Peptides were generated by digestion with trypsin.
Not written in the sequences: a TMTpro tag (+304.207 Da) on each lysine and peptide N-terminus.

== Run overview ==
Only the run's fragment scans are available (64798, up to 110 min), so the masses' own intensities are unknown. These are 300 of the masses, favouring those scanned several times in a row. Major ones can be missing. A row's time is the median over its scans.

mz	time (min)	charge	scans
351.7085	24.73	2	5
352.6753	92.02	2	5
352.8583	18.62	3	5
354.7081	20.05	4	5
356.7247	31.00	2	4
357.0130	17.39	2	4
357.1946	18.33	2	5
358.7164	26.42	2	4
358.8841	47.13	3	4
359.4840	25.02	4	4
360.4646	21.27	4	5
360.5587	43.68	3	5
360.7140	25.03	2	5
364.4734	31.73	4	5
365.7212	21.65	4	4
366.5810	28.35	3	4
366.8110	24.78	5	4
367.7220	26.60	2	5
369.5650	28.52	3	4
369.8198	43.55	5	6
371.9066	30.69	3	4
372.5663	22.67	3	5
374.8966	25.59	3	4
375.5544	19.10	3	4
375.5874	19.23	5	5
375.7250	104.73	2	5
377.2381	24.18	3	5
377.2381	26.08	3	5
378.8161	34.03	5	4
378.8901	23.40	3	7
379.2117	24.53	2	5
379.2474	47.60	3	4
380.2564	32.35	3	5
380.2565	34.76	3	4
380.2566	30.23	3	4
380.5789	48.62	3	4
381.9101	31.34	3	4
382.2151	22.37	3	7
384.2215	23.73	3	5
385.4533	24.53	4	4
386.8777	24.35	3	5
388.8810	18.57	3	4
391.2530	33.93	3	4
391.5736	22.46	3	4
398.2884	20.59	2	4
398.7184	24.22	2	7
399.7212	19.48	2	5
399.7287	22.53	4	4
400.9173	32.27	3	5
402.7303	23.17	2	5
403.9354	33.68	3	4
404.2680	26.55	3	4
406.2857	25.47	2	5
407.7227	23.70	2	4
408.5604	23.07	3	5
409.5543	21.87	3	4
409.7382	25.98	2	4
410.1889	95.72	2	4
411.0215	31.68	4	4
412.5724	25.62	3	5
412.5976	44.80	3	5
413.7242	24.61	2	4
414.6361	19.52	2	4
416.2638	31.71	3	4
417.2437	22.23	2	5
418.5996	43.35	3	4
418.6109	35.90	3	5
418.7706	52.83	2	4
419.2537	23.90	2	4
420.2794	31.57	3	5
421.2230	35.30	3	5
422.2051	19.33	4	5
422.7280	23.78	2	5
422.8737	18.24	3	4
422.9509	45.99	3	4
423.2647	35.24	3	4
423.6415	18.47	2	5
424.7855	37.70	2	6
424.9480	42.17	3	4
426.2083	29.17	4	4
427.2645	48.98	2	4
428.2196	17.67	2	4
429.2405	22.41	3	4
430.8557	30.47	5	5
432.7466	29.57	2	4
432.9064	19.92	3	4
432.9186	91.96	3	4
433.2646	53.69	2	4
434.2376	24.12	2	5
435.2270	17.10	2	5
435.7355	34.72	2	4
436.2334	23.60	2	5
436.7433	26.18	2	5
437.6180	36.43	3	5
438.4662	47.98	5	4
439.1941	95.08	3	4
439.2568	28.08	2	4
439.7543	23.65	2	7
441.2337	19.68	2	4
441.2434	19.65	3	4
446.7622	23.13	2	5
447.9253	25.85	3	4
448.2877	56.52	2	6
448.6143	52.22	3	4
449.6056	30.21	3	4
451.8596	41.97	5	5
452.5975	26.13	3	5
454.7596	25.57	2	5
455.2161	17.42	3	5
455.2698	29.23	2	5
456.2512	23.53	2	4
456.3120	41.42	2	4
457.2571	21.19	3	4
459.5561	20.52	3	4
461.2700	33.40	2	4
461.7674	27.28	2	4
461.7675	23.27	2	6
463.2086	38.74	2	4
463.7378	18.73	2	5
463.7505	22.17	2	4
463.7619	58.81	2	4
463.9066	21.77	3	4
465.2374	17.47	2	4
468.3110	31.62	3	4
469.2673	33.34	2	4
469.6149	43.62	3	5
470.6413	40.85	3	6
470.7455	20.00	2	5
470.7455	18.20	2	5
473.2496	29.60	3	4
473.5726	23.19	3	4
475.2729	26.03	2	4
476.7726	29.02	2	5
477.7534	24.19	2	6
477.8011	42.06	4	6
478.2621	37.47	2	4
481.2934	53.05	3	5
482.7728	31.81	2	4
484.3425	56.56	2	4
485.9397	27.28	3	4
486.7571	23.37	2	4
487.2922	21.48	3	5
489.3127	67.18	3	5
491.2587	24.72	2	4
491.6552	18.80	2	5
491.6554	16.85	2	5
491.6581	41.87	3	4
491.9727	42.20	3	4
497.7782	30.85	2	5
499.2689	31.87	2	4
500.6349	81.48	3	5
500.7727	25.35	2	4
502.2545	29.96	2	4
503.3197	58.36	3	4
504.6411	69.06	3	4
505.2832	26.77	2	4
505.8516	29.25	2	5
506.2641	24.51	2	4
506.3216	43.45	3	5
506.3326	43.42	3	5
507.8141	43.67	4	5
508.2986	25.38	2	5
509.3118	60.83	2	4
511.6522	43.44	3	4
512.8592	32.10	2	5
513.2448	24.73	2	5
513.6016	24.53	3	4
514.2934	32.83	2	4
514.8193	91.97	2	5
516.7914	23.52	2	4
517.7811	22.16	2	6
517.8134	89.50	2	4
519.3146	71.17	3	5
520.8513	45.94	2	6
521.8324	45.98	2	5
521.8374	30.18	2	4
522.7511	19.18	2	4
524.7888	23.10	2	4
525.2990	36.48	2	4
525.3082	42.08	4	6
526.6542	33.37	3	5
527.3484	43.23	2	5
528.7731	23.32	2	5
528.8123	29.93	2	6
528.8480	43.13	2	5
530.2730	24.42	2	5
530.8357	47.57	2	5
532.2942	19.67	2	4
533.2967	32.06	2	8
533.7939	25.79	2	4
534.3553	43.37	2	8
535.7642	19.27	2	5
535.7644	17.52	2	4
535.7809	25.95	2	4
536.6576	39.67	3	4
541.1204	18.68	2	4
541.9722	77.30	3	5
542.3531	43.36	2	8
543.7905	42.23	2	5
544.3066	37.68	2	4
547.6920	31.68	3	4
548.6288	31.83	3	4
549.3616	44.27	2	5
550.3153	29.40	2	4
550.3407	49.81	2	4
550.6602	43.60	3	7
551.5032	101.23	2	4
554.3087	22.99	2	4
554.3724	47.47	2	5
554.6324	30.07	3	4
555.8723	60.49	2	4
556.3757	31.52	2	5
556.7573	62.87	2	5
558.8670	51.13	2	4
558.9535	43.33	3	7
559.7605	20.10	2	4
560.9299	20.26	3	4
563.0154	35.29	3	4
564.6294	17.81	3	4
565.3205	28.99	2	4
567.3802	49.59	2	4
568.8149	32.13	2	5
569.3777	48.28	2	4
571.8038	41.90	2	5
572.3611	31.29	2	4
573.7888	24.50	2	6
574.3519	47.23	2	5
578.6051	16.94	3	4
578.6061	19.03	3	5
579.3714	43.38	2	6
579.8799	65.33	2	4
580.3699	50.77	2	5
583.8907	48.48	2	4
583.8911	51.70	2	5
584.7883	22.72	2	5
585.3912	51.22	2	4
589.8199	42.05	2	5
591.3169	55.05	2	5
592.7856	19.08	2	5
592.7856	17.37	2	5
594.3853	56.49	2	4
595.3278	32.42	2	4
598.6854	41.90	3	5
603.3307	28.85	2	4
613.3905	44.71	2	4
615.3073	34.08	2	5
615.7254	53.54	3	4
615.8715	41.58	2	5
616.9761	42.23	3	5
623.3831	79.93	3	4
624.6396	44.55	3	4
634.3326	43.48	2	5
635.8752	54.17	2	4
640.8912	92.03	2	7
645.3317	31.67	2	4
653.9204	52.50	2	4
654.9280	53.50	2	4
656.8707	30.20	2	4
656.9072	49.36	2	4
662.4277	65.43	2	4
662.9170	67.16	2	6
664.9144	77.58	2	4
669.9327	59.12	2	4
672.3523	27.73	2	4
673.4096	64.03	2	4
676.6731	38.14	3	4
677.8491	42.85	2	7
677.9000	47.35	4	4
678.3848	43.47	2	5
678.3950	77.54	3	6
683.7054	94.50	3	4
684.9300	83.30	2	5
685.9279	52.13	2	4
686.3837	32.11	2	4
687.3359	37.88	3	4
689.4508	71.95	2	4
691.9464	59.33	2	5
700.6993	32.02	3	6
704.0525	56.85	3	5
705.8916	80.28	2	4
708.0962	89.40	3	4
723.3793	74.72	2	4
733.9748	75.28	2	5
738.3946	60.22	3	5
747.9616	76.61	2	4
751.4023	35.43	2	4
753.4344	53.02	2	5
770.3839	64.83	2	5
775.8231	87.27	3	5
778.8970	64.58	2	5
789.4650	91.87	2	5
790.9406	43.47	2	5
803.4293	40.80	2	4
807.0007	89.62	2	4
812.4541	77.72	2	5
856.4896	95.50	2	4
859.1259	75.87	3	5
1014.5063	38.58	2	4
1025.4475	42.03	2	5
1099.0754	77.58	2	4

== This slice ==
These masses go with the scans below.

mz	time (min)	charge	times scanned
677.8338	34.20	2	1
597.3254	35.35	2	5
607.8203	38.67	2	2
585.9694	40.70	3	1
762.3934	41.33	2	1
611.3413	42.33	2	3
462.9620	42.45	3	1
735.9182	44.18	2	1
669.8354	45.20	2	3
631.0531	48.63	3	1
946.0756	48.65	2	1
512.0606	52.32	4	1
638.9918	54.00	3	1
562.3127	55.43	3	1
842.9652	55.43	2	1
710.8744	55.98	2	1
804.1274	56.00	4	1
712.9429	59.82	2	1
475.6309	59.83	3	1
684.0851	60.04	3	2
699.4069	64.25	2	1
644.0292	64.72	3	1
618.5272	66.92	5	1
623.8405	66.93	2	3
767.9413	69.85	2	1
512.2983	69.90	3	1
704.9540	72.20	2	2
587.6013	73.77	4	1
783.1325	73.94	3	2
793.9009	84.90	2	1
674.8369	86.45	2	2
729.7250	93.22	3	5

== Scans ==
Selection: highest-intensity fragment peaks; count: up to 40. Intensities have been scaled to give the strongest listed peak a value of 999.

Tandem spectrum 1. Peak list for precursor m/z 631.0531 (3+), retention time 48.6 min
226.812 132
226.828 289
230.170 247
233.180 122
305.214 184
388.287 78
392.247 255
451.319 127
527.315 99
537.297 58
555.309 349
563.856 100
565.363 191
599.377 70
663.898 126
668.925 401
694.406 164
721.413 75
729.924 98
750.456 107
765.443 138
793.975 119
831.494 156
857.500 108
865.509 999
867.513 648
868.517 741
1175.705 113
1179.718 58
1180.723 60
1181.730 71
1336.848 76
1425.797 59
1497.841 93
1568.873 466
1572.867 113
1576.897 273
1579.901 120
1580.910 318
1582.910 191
Match: SYPIKENK
Estimated confidence: 99%
Also possible: nothing close
Ions assigned:
| m/z | ion |
|---|---|
| 305.214 | whole tag |
| 392.247 | b1 |
| 451.319 | y1 |
| 527.315 | a2 |
| 537.297 | b2-H2O |
| 555.309 | b2 |
| 563.856 | y4 2+ |
| 565.363 | y2 |
| 599.377 | b5 2+ |
| 663.898 | b6 2+ |
| 668.925 | y6 2+ |
| 694.406 | y3 |
| 750.456 | y7 2+ |
| 765.443 | b4 |
| 1180.723 | b5-NH3 |
| 1181.730 | b5-NH3 iso1 |
| 1336.848 | y6 |

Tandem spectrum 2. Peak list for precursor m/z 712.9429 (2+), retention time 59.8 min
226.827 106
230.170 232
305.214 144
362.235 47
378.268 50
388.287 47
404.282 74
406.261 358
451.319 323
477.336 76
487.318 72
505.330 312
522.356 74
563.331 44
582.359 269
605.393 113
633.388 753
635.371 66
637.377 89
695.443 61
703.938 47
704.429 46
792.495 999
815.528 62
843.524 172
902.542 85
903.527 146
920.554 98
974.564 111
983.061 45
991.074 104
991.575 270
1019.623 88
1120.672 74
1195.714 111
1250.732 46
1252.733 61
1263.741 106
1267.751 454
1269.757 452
Match: TVQPLMK
Estimated confidence: 99%
Also possible: nothing close
Ions assigned:
| m/z | ion |
|---|---|
| 305.214 | whole tag |
| 378.268 | a1 |
| 406.261 | b1 |
| 451.319 | y1 |
| 477.336 | a2 |
| 487.318 | b2-H2O |
| 505.330 | b2 |
| 582.359 | y2 |
| 605.393 | a3 |
| 633.388 | b3 |
| 695.443 | y3 |
| 703.938 | precursor-H2O 2+ |
| 704.429 | precursor-NH3 2+ |
| 792.495 | y4 |
| 815.528 | a5 |
| 843.524 | b5 |
| 903.527 | y5-NH3 |
| 920.554 | y5 |
| 974.564 | b6 |
| 1019.623 | y6 |

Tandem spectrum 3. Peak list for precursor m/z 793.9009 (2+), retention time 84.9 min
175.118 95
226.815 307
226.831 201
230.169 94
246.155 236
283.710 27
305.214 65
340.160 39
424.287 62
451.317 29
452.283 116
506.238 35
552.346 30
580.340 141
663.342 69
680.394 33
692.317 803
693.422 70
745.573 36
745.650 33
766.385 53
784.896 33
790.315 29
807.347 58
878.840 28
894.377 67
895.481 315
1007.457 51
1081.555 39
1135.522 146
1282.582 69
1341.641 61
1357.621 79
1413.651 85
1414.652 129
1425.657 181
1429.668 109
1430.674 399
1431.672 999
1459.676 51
Match: FGAISDWMEAR
Estimated confidence: 99%
Also possible: nothing close
Ions assigned:
| m/z | ion |
|---|---|
| 175.118 | y1 |
| 246.155 | y2 |
| 305.214 | whole tag |
| 424.287 | a1 |
| 452.283 | b1 |
| 506.238 | y4 |
| 552.346 | a3 |
| 580.340 | b3 |
| 692.317 | y5 |
| 693.422 | b4 |
| 784.896 | precursor-H2O 2+ |
| 790.315 | y6-NH3 |
| 807.347 | y6 |
| 894.377 | y7 |
| 895.481 | b6 |
| 1007.457 | y8 |
| 1081.555 | b7 |
| 1135.522 | y10 |
| 1341.641 | b9 |

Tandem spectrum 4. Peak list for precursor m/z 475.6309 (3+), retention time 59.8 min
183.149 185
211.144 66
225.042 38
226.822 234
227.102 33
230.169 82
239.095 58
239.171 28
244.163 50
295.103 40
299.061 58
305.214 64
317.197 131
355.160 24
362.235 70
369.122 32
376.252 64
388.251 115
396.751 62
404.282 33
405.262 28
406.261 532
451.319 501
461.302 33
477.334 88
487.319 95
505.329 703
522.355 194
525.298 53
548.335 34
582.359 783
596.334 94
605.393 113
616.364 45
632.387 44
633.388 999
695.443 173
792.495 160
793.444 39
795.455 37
Same neutral mass as scan 2, in a different charge state and at about the same time. Shared peaks include scan 2's b1, b2, b3, y1, y2, y3 and y4.
Match: TVQPLMK
Estimated confidence: 99%
Also possible: nothing close
Ions assigned:
| m/z | ion |
|---|---|
| 183.149 | int. PL-CO |
| 211.144 | int. PL |
| 305.214 | whole tag |
| 396.751 | y4 2+ |
| 406.261 | b1 |
| 451.319 | y1 |
| 477.334 | a2 |
| 487.319 | b2-H2O |
| 505.329 | b2 |
| 582.359 | y2 |
| 605.393 | a3 |
| 616.364 | b3-NH3 |
| 633.388 | b3 |
| 695.443 | y3 |
| 792.495 | y4 |

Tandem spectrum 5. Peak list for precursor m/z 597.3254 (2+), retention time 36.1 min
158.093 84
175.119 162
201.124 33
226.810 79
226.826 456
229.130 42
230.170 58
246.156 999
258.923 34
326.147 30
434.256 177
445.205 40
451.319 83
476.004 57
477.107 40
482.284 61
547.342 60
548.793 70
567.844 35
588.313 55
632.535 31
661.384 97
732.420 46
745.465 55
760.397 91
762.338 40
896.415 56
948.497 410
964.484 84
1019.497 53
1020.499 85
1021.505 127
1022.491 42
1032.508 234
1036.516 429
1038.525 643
Match: ELNATDAR
Estimated confidence: 85%
Also possible: nothing close
Ions assigned:
| m/z | ion |
|---|---|
| 158.093 | y1-NH3 |
| 175.119 | y1 |
| 229.130 | y2-NH3 |
| 246.156 | y2 |
| 434.256 | b1 |
| 445.205 | y4-NH3 |
| 547.342 | b2 |
| 588.313 | precursor-H2O 2+ |
| 661.384 | b3 |
| 732.420 | b4 |
| 760.397 | y7 |
| 948.497 | b6 |

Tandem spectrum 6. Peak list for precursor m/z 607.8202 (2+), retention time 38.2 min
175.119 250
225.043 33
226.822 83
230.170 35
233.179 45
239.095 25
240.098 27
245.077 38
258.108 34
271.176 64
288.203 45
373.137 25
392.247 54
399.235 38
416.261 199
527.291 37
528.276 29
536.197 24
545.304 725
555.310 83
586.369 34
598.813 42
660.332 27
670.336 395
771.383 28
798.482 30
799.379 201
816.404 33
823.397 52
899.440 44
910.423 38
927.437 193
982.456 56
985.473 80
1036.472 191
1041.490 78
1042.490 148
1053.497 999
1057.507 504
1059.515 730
Match: SYDEQIR
Estimated confidence: 99%
Also possible: nothing close
Ions assigned:
| m/z | ion |
|---|---|
| 175.119 | y1 |
| 240.098 | int. EQ-H2O |
| 245.077 | int. DE |
| 258.108 | int. EQ |
| 271.176 | y2-NH3 |
| 288.203 | y2 |
| 373.137 | int. DEQ |
| 392.247 | b1 |
| 399.235 | y3-NH3 |
| 416.261 | y3 |
| 527.291 | y4-H2O |
| 528.276 | y4-NH3 |
| 536.197 | int. YDEQ |
| 545.304 | y4 |
| 555.310 | b2 |
| 598.813 | precursor-H2O 2+ |
| 660.332 | y5 |
| 670.336 | b3 |
| 771.383 | a4 |
| 799.379 | b4 |
| 823.397 | y6 |
| 899.440 | a5 |
| 927.437 | b5 |

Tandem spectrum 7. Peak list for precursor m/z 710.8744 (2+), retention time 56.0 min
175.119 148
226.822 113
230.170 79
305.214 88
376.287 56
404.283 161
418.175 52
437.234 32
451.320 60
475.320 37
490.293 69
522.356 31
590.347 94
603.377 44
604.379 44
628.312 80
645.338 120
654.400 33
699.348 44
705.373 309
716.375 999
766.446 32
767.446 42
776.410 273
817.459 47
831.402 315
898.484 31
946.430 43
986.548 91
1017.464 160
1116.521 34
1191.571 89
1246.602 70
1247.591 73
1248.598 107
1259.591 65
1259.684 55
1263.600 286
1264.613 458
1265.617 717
Match: VADDAPLMER
Estimated confidence: 99%
Also possible: nothing close
Ions assigned:
| m/z | ion |
|---|---|
| 175.119 | y1 |
| 305.214 | whole tag |
| 376.287 | a1 |
| 404.283 | b1 |
| 418.175 | y3-NH3 |
| 475.320 | b2 |
| 590.347 | b3 |
| 628.312 | y5-NH3 |
| 645.338 | y5 |
| 699.348 | y6-NH3 |
| 705.373 | b4 |
| 716.375 | y6 |
| 776.410 | b5 |
| 831.402 | y7 |
| 946.430 | y8 |
| 986.548 | b7 |
| 1017.464 | y9 |

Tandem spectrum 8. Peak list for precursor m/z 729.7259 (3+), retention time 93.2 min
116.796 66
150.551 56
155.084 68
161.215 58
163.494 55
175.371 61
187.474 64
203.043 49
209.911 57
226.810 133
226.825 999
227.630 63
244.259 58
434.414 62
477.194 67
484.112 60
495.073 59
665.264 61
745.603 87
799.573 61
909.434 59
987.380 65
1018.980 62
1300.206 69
Match: unknown

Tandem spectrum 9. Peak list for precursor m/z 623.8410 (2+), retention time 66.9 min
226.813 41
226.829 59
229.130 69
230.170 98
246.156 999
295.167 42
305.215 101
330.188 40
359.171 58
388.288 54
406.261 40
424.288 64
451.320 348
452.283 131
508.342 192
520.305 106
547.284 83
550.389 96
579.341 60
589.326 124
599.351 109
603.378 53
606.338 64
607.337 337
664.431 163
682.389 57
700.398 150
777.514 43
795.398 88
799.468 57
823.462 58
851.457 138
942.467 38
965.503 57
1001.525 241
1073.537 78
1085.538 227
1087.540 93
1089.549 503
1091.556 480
Match: FFTVSDAR
Estimated confidence: 99%
Also possible: nothing close
Ions assigned:
| m/z | ion |
|---|---|
| 229.130 | y2-NH3 |
| 246.156 | y2 |
| 305.215 | whole tag |
| 424.288 | a1 |
| 452.283 | b1 |
| 547.284 | y5 |
| 599.351 | b2 |
| 682.389 | b3-H2O |
| 700.398 | b3 |
| 795.398 | y7 |
| 799.468 | b4 |
| 1001.525 | b6 |
Probably co-isolated: TNSPFNQLNVK, charge 3, m/z 624.03; its peaks: y1 451.320, b2 520.305, y2 550.389, b3 607.337, y3 664.431, y4 777.514, b5 851.457, b6 965.503

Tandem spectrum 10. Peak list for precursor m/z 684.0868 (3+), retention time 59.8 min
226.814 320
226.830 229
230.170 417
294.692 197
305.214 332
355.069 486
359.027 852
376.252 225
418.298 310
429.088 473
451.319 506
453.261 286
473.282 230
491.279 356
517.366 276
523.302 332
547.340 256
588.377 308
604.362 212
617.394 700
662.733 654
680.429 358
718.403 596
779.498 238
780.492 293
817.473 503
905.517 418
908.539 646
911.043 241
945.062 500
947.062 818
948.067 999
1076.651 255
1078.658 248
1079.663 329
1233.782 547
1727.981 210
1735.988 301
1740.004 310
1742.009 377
Match: ADLNVPVKD(-h2o)GK
Estimated confidence: 85%
Also possible: nothing close
Ions assigned:
| m/z | ion |
|---|---|
| 305.214 | whole tag |
| 376.252 | b1 |
| 451.319 | y1 |
| 491.279 | b2 |
| 604.362 | b3 |
| 617.394 | y6 2+ |
| 718.403 | b4 |
| 780.492 | y9 2+ |
| 817.473 | b5 |
| 1233.782 | y6 |

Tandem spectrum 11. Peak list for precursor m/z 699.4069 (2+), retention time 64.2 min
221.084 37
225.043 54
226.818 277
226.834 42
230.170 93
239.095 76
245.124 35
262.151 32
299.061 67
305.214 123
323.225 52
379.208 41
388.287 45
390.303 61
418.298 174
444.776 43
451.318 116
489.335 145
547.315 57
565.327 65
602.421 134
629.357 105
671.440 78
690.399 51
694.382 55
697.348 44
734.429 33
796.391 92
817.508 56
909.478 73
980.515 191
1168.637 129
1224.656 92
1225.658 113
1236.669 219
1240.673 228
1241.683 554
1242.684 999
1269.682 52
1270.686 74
Match: LAISQATFSR
Estimated confidence: 99%
Also possible: nothing close
Ions assigned:
| m/z | ion |
|---|---|
| 245.124 | y2-NH3 |
| 262.151 | y2 |
| 305.214 | whole tag |
| 390.303 | a1 |
| 418.298 | b1 |
| 489.335 | b2 |
| 602.421 | b3 |
| 671.440 | b4-H2O |
| 690.399 | precursor-H2O 2+ |
| 796.391 | y7 |
| 817.508 | b5 |
| 909.478 | y8 |
| 980.515 | y9 |

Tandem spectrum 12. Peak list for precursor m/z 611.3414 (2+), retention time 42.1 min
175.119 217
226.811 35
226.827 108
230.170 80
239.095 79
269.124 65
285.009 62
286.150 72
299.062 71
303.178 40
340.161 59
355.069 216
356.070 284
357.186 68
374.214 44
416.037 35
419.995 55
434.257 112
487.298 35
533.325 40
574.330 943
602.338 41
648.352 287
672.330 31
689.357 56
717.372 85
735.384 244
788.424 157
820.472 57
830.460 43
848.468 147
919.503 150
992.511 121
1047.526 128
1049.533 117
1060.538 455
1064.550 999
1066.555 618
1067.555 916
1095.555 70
Match: EVDSLAQR
Estimated confidence: 99%
Also possible: nothing close
Ions assigned:
| m/z | ion |
|---|---|
| 175.119 | y1 |
| 286.150 | y2-NH3 |
| 303.178 | y2 |
| 357.186 | y3-NH3 |
| 374.214 | y3 |
| 434.257 | b1 |
| 487.298 | y4 |
| 533.325 | b2 |
| 574.330 | y5 |
| 602.338 | precursor-H2O 2+ |
| 648.352 | b3 |
| 672.330 | y6-NH3 |
| 689.357 | y6 |
| 717.372 | b4-H2O |
| 735.384 | b4 |
| 788.424 | y7 |
| 820.472 | a5 |
| 830.460 | b5-H2O |
| 848.468 | b5 |
| 919.503 | b6 |

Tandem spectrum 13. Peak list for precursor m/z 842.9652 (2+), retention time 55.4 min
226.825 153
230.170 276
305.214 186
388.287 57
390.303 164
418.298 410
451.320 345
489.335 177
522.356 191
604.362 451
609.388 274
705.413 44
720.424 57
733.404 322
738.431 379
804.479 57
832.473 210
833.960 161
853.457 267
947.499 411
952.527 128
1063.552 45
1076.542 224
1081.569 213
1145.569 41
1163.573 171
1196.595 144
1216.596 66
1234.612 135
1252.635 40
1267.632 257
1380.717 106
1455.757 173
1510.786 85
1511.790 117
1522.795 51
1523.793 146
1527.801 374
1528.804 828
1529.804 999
Match: LADEVDESAK
Estimated confidence: 99%
Also possible: nothing close
Ions assigned:
| m/z | ion |
|---|---|
| 305.214 | whole tag |
| 390.303 | a1 |
| 418.298 | b1 |
| 451.320 | y1 |
| 489.335 | b2 |
| 522.356 | y2 |
| 604.362 | b3 |
| 609.388 | y3 |
| 705.413 | a4 |
| 720.424 | y4-H2O |
| 733.404 | b4 |
| 738.431 | y4 |
| 804.479 | a5 |
| 832.473 | b5 |
| 833.960 | precursor-H2O 2+ |
| 853.457 | y5 |
| 947.499 | b6 |
| 952.527 | y6 |
| 1063.552 | y7-H2O |
| 1076.542 | b7 |
| 1081.569 | y7 |
| 1145.569 | b8-H2O |
| 1163.573 | b8 |
| 1196.595 | y8 |
| 1216.596 | b9-H2O |
| 1234.612 | b9 |
| 1267.632 | y9 |

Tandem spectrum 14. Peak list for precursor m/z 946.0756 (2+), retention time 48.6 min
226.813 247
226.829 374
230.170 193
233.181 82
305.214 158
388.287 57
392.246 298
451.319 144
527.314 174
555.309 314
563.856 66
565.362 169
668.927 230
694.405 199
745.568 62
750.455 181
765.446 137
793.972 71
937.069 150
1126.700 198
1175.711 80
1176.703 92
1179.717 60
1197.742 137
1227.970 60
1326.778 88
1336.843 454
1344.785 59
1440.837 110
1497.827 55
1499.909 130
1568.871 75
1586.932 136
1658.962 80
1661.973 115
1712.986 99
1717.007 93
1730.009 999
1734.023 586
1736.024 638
Same neutral mass as scan 1, in a different charge state and at about the same time. The peaks in common include that scan's b4, y1, y2, y3, y4 2+, y6, y6 2+ and y7 2+.
Match: SYPIKENK
Estimated confidence: 99%
Also possible: nothing close
Ions assigned:
| m/z | ion |
|---|---|
| 305.214 | whole tag |
| 392.246 | b1 |
| 451.319 | y1 |
| 527.314 | a2 |
| 555.309 | b2 |
| 563.856 | y4 2+ |
| 565.362 | y2 |
| 668.927 | y6 2+ |
| 694.405 | y3 |
| 750.455 | y7 2+ |
| 765.446 | b4 |
| 937.069 | precursor-H2O 2+ |
| 1126.700 | y4 |
| 1197.742 | b5 |
| 1326.778 | b6 |
| 1336.843 | y6 |
| 1440.837 | b7 |
| 1499.909 | y7 |

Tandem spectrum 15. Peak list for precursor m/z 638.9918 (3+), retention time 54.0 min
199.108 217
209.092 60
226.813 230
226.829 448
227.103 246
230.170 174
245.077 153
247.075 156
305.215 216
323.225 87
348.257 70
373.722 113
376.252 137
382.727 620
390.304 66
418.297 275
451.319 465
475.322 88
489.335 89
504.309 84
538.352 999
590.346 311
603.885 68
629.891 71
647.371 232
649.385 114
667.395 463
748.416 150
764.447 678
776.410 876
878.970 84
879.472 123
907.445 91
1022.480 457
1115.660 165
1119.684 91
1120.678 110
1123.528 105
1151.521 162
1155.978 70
Match: LGDGEMDEPESK
Estimated confidence: 99%
Also possible: nothing close
Ions assigned:
| m/z | ion |
|---|---|
| 199.108 | int. EP-CO |
| 209.092 | int. EP-H2O |
| 227.103 | int. EP |
| 245.077 | int. DE |
| 247.075 | int. MD |
| 305.215 | whole tag |
| 373.722 | y4-H2O 2+ |
| 382.727 | y4 2+ |
| 390.304 | a1 |
| 418.297 | b1 |
| 451.319 | y1 |
| 475.322 | b2 |
| 538.352 | y2 |
| 590.346 | b3 |
| 647.371 | b4 |
| 649.385 | y3-H2O |
| 667.395 | y3 |
| 748.416 | a5 |
| 764.447 | y4 |
| 776.410 | b5 |
| 907.445 | b6 |
| 1022.480 | b7 |
| 1123.528 | a8 |
| 1151.521 | b8 |

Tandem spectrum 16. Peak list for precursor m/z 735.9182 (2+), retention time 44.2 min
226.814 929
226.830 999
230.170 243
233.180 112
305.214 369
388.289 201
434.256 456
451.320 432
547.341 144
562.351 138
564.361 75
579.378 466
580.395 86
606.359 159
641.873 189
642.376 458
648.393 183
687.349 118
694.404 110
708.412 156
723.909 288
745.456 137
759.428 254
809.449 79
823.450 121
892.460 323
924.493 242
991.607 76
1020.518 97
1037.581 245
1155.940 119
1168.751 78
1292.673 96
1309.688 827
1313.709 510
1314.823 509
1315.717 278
Match: ELTEDQK
Estimated confidence: 99%
Also possible: nothing close
Ions assigned:
| m/z | ion |
|---|---|
| 305.214 | whole tag |
| 434.256 | b1 |
| 451.320 | y1 |
| 547.341 | b2 |
| 562.351 | y2-NH3 |
| 579.378 | y2 |
| 648.393 | b3 |
| 694.404 | y3 |
| 759.428 | b4-H2O |
| 823.450 | y4 |
| 892.460 | b5 |
| 924.493 | y5 |
| 1020.518 | b6 |
| 1037.581 | y6 |

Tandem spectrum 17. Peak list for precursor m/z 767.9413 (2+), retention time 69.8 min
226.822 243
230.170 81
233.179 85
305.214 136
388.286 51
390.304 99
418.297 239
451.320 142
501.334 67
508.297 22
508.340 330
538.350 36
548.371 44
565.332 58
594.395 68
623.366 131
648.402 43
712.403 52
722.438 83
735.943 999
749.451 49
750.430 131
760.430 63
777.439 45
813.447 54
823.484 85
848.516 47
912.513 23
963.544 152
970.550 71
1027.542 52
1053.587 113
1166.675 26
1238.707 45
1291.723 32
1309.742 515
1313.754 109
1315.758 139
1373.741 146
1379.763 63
Match: LM(ox)FTVDGK
Estimated confidence: 99%
Also possible: nothing close
Ions assigned:
| m/z | ion |
|---|---|
| 305.214 | whole tag |
| 390.304 | a1 |
| 418.297 | b1 |
| 451.320 | y1 |
| 501.334 | b2-CH4SO |
| 508.340 | y2 |
| 565.332 | b2 |
| 623.366 | y3 |
| 648.402 | b3-CH4SO |
| 712.403 | b3 |
| 722.438 | y4 |
| 735.943 | precursor-CH4SO 2+ |
| 749.451 | b4-CH4SO |
| 813.447 | b4 |
| 823.484 | y5 |
| 848.516 | b5-CH4SO |
| 912.513 | b5 |
| 963.544 | b6-CH4SO |
| 970.550 | y6 |
| 1027.542 | b6 |
| 1053.587 | y7-CH4SO |

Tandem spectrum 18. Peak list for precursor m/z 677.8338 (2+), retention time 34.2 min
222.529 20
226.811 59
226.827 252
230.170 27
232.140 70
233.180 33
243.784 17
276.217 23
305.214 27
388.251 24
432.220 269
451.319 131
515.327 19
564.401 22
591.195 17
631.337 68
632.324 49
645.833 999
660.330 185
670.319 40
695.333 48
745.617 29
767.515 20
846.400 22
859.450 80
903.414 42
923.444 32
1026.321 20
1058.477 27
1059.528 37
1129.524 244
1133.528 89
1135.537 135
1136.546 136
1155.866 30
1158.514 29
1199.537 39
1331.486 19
Match: M(ox)GADIDAEGR
Estimated confidence: 99%
Also possible: nothing close
Ions assigned:
| m/z | ion |
|---|---|
| 232.140 | y2 |
| 305.214 | whole tag |
| 432.220 | y4 |
| 631.337 | b4-CH4SO |
| 645.833 | precursor-CH4SO 2+ |
| 660.330 | y6 |
| 695.333 | b4 |
| 846.400 | y8 |
| 859.450 | b6-CH4SO |
| 903.414 | y9 |
| 923.444 | b6 |
| 1059.528 | b8-CH4SO |

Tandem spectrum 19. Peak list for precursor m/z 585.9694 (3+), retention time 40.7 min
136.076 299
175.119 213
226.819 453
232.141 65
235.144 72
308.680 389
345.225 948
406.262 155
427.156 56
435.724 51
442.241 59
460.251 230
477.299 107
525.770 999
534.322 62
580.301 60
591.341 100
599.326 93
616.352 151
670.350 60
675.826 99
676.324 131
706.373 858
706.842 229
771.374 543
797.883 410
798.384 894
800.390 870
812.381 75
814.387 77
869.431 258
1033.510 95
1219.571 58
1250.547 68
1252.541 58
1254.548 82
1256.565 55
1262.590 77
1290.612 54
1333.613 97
Match: TAGGDYVGDRDLGR
Estimated confidence: 99%
Also possible: nothing close
Ions assigned:
| m/z | ion |
|---|---|
| 136.076 | Y immonium |
| 175.119 | y1 |
| 232.141 | y2 |
| 308.680 | y5 2+ |
| 345.225 | y3 |
| 406.262 | b1 |
| 435.724 | y8-NH3 2+ |
| 442.241 | y4-H2O |
| 460.251 | y4 |
| 477.299 | b2 |
| 525.770 | y9 2+ |
| 534.322 | b3 |
| 591.341 | b4 |
| 599.326 | y5-NH3 |
| 616.352 | y5 |
| 675.826 | y13 2+ |
| 676.324 | y13 2+ iso1 |
| 706.373 | b5 |
| 771.374 | y7-NH3 |
| 869.431 | b6 |
| 1033.510 | y9-NH3 |
| 1333.613 | y13-NH3 |

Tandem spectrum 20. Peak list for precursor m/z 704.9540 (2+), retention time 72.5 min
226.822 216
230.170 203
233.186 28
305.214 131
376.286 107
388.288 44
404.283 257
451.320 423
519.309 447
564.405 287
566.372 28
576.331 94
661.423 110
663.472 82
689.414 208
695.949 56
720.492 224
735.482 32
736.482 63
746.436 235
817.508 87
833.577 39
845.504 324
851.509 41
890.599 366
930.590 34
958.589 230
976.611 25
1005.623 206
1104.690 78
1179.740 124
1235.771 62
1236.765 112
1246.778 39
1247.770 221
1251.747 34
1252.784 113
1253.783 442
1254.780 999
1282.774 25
Match: VDGLGVLK
Estimated confidence: 99%
Also possible: nothing close
Ions assigned:
| m/z | ion |
|---|---|
| 305.214 | whole tag |
| 376.286 | a1 |
| 404.283 | b1 |
| 451.320 | y1 |
| 519.309 | b2 |
| 564.405 | y2 |
| 576.331 | b3 |
| 661.423 | a4 |
| 663.472 | y3 |
| 689.414 | b4 |
| 695.949 | precursor-H2O 2+ |
| 720.492 | y4 |
| 746.436 | b5 |
| 817.508 | a6 |
| 833.577 | y5 |
| 845.504 | b6 |
| 890.599 | y6 |
| 930.590 | a7 |
| 958.589 | b7 |
| 1005.623 | y7 |

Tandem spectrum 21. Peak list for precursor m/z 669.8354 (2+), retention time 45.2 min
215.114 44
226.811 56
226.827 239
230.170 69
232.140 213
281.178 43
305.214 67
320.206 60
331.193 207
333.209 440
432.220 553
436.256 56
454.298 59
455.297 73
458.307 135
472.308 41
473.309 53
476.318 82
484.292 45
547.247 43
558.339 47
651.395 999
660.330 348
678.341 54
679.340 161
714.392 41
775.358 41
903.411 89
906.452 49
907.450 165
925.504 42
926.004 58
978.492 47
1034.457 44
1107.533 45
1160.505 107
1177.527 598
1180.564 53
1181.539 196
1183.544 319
Relative to scan 18, this peptide measures about 16.00 Da lighter. Recurring here: scan 18's y2, y4, y6 and y9. Shifted by that mass: that scan's b4 to 679.340, b6 to 907.450.
Match: MGADIDAEGR
Estimated confidence: 99%
Also possible: nothing close
Ions assigned:
| m/z | ion |
|---|---|
| 215.114 | y2-NH3 |
| 232.140 | y2 |
| 305.214 | whole tag |
| 432.220 | y4 |
| 436.256 | b1 |
| 547.247 | y5 |
| 660.330 | y6 |
| 679.340 | b4 |
| 775.358 | y7 |
| 903.411 | y9 |
| 907.450 | b6 |
| 978.492 | b7 |
| 1107.533 | b8 |

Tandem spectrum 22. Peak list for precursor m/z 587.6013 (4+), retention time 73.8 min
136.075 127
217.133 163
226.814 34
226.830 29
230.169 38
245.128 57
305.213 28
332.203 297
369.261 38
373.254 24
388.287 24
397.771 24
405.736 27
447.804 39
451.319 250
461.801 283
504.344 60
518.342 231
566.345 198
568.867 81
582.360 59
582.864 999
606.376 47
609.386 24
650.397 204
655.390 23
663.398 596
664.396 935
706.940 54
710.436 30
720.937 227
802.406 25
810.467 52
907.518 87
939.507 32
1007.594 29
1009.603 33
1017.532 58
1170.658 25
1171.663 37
Match: KGQIEYIPFPDK
Estimated confidence: 99%
Also possible: nothing close
Ions assigned:
| m/z | ion |
|---|---|
| 136.075 | Y immonium |
| 217.133 | int. PF-CO |
| 245.128 | int. PF |
| 305.213 | whole tag |
| 332.203 | y3 2+ |
| 369.261 | b1 2+ |
| 397.771 | b2 2+ |
| 405.736 | y4 2+ |
| 451.319 | y1 |
| 461.801 | b3 2+ |
| 518.342 | b4 2+ |
| 566.345 | y2 |
| 582.864 | b5 2+ |
| 655.390 | b6-H2O 2+ |
| 663.398 | y3 |
| 664.396 | b6 2+ |
| 720.937 | b7 2+ |
| 810.467 | y4 |
| 907.518 | y5 |

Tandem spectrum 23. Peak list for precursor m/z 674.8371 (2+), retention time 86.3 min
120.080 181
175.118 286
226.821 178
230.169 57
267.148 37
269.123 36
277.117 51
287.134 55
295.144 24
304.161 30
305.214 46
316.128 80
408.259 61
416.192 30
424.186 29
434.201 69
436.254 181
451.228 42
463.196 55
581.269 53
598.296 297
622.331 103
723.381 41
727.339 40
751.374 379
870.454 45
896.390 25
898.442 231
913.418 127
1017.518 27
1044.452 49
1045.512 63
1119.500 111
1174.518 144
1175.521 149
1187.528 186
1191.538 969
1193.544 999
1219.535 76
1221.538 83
Match: MWEFFER
Estimated confidence: 99%
Also possible: nothing close
Ions assigned:
| m/z | ion |
|---|---|
| 120.080 | F immonium |
| 175.118 | y1 |
| 287.134 | y2-NH3 |
| 304.161 | y2 |
| 305.214 | whole tag |
| 408.259 | a1 |
| 424.186 | int. EFF |
| 434.201 | y3-NH3 |
| 436.254 | b1 |
| 451.228 | y3 |
| 463.196 | int. WEF |
| 581.269 | y4-NH3 |
| 598.296 | y4 |
| 622.331 | b2 |
| 723.381 | a3 |
| 727.339 | y5 |
| 751.374 | b3 |
| 896.390 | y6-NH3 |
| 898.442 | b4 |
| 913.418 | y6 |
| 1017.518 | a5 |
| 1045.512 | b5 |

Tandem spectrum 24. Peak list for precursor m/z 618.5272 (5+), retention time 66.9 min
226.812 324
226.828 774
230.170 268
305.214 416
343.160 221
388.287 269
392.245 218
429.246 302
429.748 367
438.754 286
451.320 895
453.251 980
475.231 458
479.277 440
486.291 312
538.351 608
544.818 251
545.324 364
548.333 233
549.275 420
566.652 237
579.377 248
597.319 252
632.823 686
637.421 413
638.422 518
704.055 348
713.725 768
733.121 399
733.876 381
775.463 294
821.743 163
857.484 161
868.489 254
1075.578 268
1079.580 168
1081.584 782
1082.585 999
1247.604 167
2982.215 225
Match: unidentified

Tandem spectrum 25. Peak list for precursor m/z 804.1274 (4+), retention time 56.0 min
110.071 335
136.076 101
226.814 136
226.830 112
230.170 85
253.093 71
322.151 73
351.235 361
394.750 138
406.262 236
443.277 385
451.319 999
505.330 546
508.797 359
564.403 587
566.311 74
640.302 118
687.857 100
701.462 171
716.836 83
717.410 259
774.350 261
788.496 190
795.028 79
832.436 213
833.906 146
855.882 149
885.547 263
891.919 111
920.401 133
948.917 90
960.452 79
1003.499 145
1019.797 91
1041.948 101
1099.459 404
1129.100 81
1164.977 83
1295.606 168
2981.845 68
Match: TVPDN(deam)GNYEHDYEGADDMPSHIK
Estimated confidence: 99%
Also possible: nothing close
Ions assigned:
| m/z | ion |
|---|---|
| 110.071 | H immonium |
| 136.076 | Y immonium |
| 253.093 | int. HD |
| 322.151 | int. PSH |
| 351.235 | y3 2+ |
| 394.750 | y4 2+ |
| 406.262 | b1 |
| 443.277 | y5 2+ |
| 451.319 | y1 |
| 505.330 | b2 |
| 508.797 | y6 2+ |
| 564.403 | y2 |
| 566.311 | y7 2+ |
| 640.302 | y14 3+ |
| 687.857 | y10 2+ |
| 701.462 | y3 |
| 716.836 | b10 2+ |
| 717.410 | b4 |
| 774.350 | b11 2+ |
| 788.496 | y4 |
| 832.436 | b5 |
| 833.906 | y12 2+ |
| 855.882 | b12 2+ |
| 885.547 | y5 |
| 920.401 | b13 2+ |
| 948.917 | b14 2+ |
| 1003.499 | b7 |
| 1041.948 | b16 2+ |
| 1099.459 | b17 2+ |
| 1164.977 | b18 2+ |
| 1295.606 | b9 |

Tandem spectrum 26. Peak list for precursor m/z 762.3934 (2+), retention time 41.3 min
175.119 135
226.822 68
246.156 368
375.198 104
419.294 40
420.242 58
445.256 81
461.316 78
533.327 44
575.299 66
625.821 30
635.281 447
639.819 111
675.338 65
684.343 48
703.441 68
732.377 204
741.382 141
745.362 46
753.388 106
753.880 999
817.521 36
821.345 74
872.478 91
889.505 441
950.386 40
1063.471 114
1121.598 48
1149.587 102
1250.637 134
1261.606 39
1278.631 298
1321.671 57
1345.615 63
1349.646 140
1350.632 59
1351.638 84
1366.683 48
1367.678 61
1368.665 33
Match: RIEADMEEAR
Estimated confidence: 99%
Also possible: nothing close
Ions assigned:
| m/z | ion |
|---|---|
| 175.119 | y1 |
| 246.156 | y2 |
| 375.198 | y3 |
| 445.256 | b5 2+ |
| 461.316 | b1 |
| 575.299 | b7 2+ |
| 635.281 | y5 |
| 639.819 | b8 2+ |
| 675.338 | b9 2+ |
| 703.441 | b3 |
| 753.388 | precursor-H2O 2+ |
| 753.880 | precursor-NH3 2+ |
| 821.345 | y7 |
| 872.478 | b5-NH3 |
| 889.505 | b5 |
| 950.386 | y8 |
| 1063.471 | y9 |
| 1121.598 | a7 |
| 1149.587 | b7 |
| 1250.637 | a8 |
| 1261.606 | b8-NH3 |
| 1278.631 | b8 |

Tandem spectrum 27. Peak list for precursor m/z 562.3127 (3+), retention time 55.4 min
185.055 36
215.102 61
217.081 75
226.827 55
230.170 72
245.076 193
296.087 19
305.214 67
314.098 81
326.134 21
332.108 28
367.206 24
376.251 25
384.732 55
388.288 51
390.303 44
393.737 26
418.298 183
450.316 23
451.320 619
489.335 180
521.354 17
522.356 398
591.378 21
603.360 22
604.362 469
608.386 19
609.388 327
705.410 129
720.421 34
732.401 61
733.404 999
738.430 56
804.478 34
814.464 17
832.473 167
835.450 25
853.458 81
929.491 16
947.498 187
Same neutral mass as scan 13, at another charge and at about the same time. The peaks in common include that scan's b4, b5, b6, y1, y2, y3, y4 and y5.
Match: LADEVDESAK
Estimated confidence: 99%
Also possible: nothing close
Ions assigned:
| m/z | ion |
|---|---|
| 215.102 | int. VD |
| 217.081 | int. ES |
| 245.076 | int. DE |
| 305.214 | whole tag |
| 314.098 | int. DES-H2O |
| 332.108 | int. DES |
| 390.303 | a1 |
| 418.298 | b1 |
| 451.320 | y1 |
| 489.335 | b2 |
| 522.356 | y2 |
| 591.378 | y3-H2O |
| 604.362 | b3 |
| 609.388 | y3 |
| 705.410 | a4 |
| 720.421 | y4-H2O |
| 733.404 | b4 |
| 738.430 | y4 |
| 804.478 | a5 |
| 814.464 | b5-H2O |
| 832.473 | b5 |
| 835.450 | y5-H2O |
| 853.458 | y5 |
| 929.491 | b6-H2O |
| 947.498 | b6 |

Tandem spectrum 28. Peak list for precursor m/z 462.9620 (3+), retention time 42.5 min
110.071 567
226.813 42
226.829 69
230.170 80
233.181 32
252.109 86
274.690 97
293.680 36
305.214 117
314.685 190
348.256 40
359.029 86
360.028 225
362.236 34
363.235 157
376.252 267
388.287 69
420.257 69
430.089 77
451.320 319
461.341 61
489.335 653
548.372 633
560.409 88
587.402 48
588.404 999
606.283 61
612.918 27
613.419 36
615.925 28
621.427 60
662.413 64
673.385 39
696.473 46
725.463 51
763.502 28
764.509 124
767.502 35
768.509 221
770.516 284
Match: ALVHNPK
Estimated confidence: 99%
Also possible: nothing close
Ions assigned:
| m/z | ion |
|---|---|
| 110.071 | H immonium |
| 252.109 | int. HN |
| 274.690 | y2 2+ |
| 305.214 | whole tag |
| 348.256 | a1 |
| 363.235 | b4 2+ |
| 376.252 | b1 |
| 420.257 | b5 2+ |
| 451.320 | y1 |
| 461.341 | a2 |
| 489.335 | b2 |
| 548.372 | y2 |
| 560.409 | a3 |
| 588.404 | b3 |
| 662.413 | y3 |
| 725.463 | b4 |

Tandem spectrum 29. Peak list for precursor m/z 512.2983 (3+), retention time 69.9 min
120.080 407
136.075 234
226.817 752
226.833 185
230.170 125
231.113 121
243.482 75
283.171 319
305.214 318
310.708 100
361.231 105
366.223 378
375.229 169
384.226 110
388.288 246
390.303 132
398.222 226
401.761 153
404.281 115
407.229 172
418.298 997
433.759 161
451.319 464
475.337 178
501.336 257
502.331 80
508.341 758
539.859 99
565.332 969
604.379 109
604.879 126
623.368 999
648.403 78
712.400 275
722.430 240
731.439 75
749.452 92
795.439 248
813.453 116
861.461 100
Same neutral mass as scan 17, in a different charge state and at about the same time. Recurring here: that scan's b1, b2, b3, b4, y1, y2, y3 and y4.
Match: LM(ox)FTVDGK
Estimated confidence: 99%
Also possible: nothing close
Ions assigned:
| m/z | ion |
|---|---|
| 120.080 | F immonium |
| 305.214 | whole tag |
| 390.303 | a1 |
| 418.298 | b1 |
| 451.319 | y1 |
| 501.336 | b2-CH4SO |
| 508.341 | y2 |
| 565.332 | b2 |
| 623.368 | y3 |
| 648.403 | b3-CH4SO |
| 712.400 | b3 |
| 722.430 | y4 |
| 749.452 | b4-CH4SO |
| 795.439 | b4-H2O |
| 813.453 | b4 |

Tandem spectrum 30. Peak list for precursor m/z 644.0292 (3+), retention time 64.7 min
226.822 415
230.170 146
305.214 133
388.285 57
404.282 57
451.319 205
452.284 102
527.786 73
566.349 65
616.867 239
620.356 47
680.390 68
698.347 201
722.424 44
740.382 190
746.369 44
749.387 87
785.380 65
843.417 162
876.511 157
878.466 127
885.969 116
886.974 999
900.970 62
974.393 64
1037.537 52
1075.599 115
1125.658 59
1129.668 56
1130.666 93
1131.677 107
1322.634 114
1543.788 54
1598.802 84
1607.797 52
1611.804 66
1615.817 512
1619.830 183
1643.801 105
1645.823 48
Match: FMDSIRPVNDK
Estimated confidence: 99%
Also possible: nothing close
Ions assigned:
| m/z | ion |
|---|---|
| 305.214 | whole tag |
| 451.319 | y1 |
| 452.284 | b1 |
| 527.786 | b6 2+ |
| 566.349 | y2 |
| 616.867 | y8 2+ |
| 680.390 | y3 |
| 698.347 | b3 |
| 740.382 | b10 2+ |
| 785.380 | b4 |
| 876.511 | y5 |
| 1037.537 | b6-NH3 |

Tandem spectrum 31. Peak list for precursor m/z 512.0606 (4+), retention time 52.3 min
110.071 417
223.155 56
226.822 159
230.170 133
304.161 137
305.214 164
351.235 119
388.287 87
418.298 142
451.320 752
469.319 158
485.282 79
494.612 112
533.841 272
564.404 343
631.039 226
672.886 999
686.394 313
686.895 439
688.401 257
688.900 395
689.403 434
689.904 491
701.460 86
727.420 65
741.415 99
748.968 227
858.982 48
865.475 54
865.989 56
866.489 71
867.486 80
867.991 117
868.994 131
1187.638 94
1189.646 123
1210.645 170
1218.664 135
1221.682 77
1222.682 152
Match: LSKEYDHIK
Estimated confidence: 99%
Also possible: nothing close
Ions assigned:
| m/z | ion |
|---|---|
| 110.071 | H immonium |
| 305.214 | whole tag |
| 351.235 | y3 2+ |
| 418.298 | b1 |
| 451.320 | y1 |
| 469.319 | b3 2+ |
| 494.612 | b7 3+ |
| 533.841 | b4 2+ |
| 564.404 | y2 |
| 672.886 | b6 2+ |
| 701.460 | y3 |
| 741.415 | b7 2+ |

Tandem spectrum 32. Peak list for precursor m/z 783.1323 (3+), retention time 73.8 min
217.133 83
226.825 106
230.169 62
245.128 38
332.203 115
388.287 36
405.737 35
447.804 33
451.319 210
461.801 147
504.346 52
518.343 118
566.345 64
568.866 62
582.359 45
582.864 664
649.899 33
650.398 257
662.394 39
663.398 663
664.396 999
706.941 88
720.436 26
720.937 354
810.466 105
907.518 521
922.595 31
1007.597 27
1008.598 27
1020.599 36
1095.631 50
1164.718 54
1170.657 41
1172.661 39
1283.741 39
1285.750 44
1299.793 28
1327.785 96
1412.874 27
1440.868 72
The same neutral mass as scan 22, at another charge and at about the same time. The peaks in common include that scan's b7 2+, y1, y2, y3, y3 2+, y4, y4 2+ and y5.
Match: KGQIEYIPFPDK
Estimated confidence: 99%
Also possible: nothing close
Ions assigned:
| m/z | ion |
|---|---|
| 217.133 | int. PF-CO |
| 245.128 | int. PF |
| 332.203 | y3 2+ |
| 405.737 | y4 2+ |
| 451.319 | y1 |
| 461.801 | b3 2+ |
| 518.343 | b4 2+ |
| 566.345 | y2 |
| 582.864 | b5 2+ |
| 663.398 | y3 |
| 664.396 | b6 2+ |
| 720.937 | b7 2+ |
| 810.466 | y4 |
| 907.518 | y5 |
| 922.595 | b3 |
| 1020.599 | y6 |
| 1164.718 | b5 |
| 1299.793 | a6 |
| 1327.785 | b6 |
| 1412.874 | a7 |
| 1440.868 | b7 |

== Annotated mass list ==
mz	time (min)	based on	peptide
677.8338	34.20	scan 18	M(ox)GADIDAEGR
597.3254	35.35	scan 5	ELNATDAR
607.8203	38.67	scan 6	SYDEQIR
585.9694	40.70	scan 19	TAGGDYVGDRDLGR
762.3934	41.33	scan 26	RIEADMEEAR
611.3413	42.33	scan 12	EVDSLAQR
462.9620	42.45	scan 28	ALVHNPK
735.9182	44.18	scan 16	ELTEDQK
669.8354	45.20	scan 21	MGADIDAEGR
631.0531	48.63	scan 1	SYPIKENK
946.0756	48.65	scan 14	SYPIKENK
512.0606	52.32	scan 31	LSKEYDHIK
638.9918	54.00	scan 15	LGDGEMDEPESK
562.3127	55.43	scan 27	LADEVDESAK
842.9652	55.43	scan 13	LADEVDESAK
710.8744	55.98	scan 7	VADDAPLMER
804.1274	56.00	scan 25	TVPDN(deam)GNYEHDYEGADDMPSHIK
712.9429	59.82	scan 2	TVQPLMK
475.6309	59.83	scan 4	TVQPLMK
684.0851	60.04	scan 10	ADLNVPVKD(-h2o)GK
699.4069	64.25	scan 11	LAISQATFSR
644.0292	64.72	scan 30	FMDSIRPVNDK
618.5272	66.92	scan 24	unassigned
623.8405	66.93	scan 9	FFTVSDAR
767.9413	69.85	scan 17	LM(ox)FTVDGK
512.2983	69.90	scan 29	LM(ox)FTVDGK
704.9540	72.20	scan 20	VDGLGVLK
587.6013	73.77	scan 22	KGQIEYIPFPDK
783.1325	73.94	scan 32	KGQIEYIPFPDK
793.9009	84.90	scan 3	FGAISDWMEAR
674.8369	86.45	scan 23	MWEFFER
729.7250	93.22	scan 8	unassigned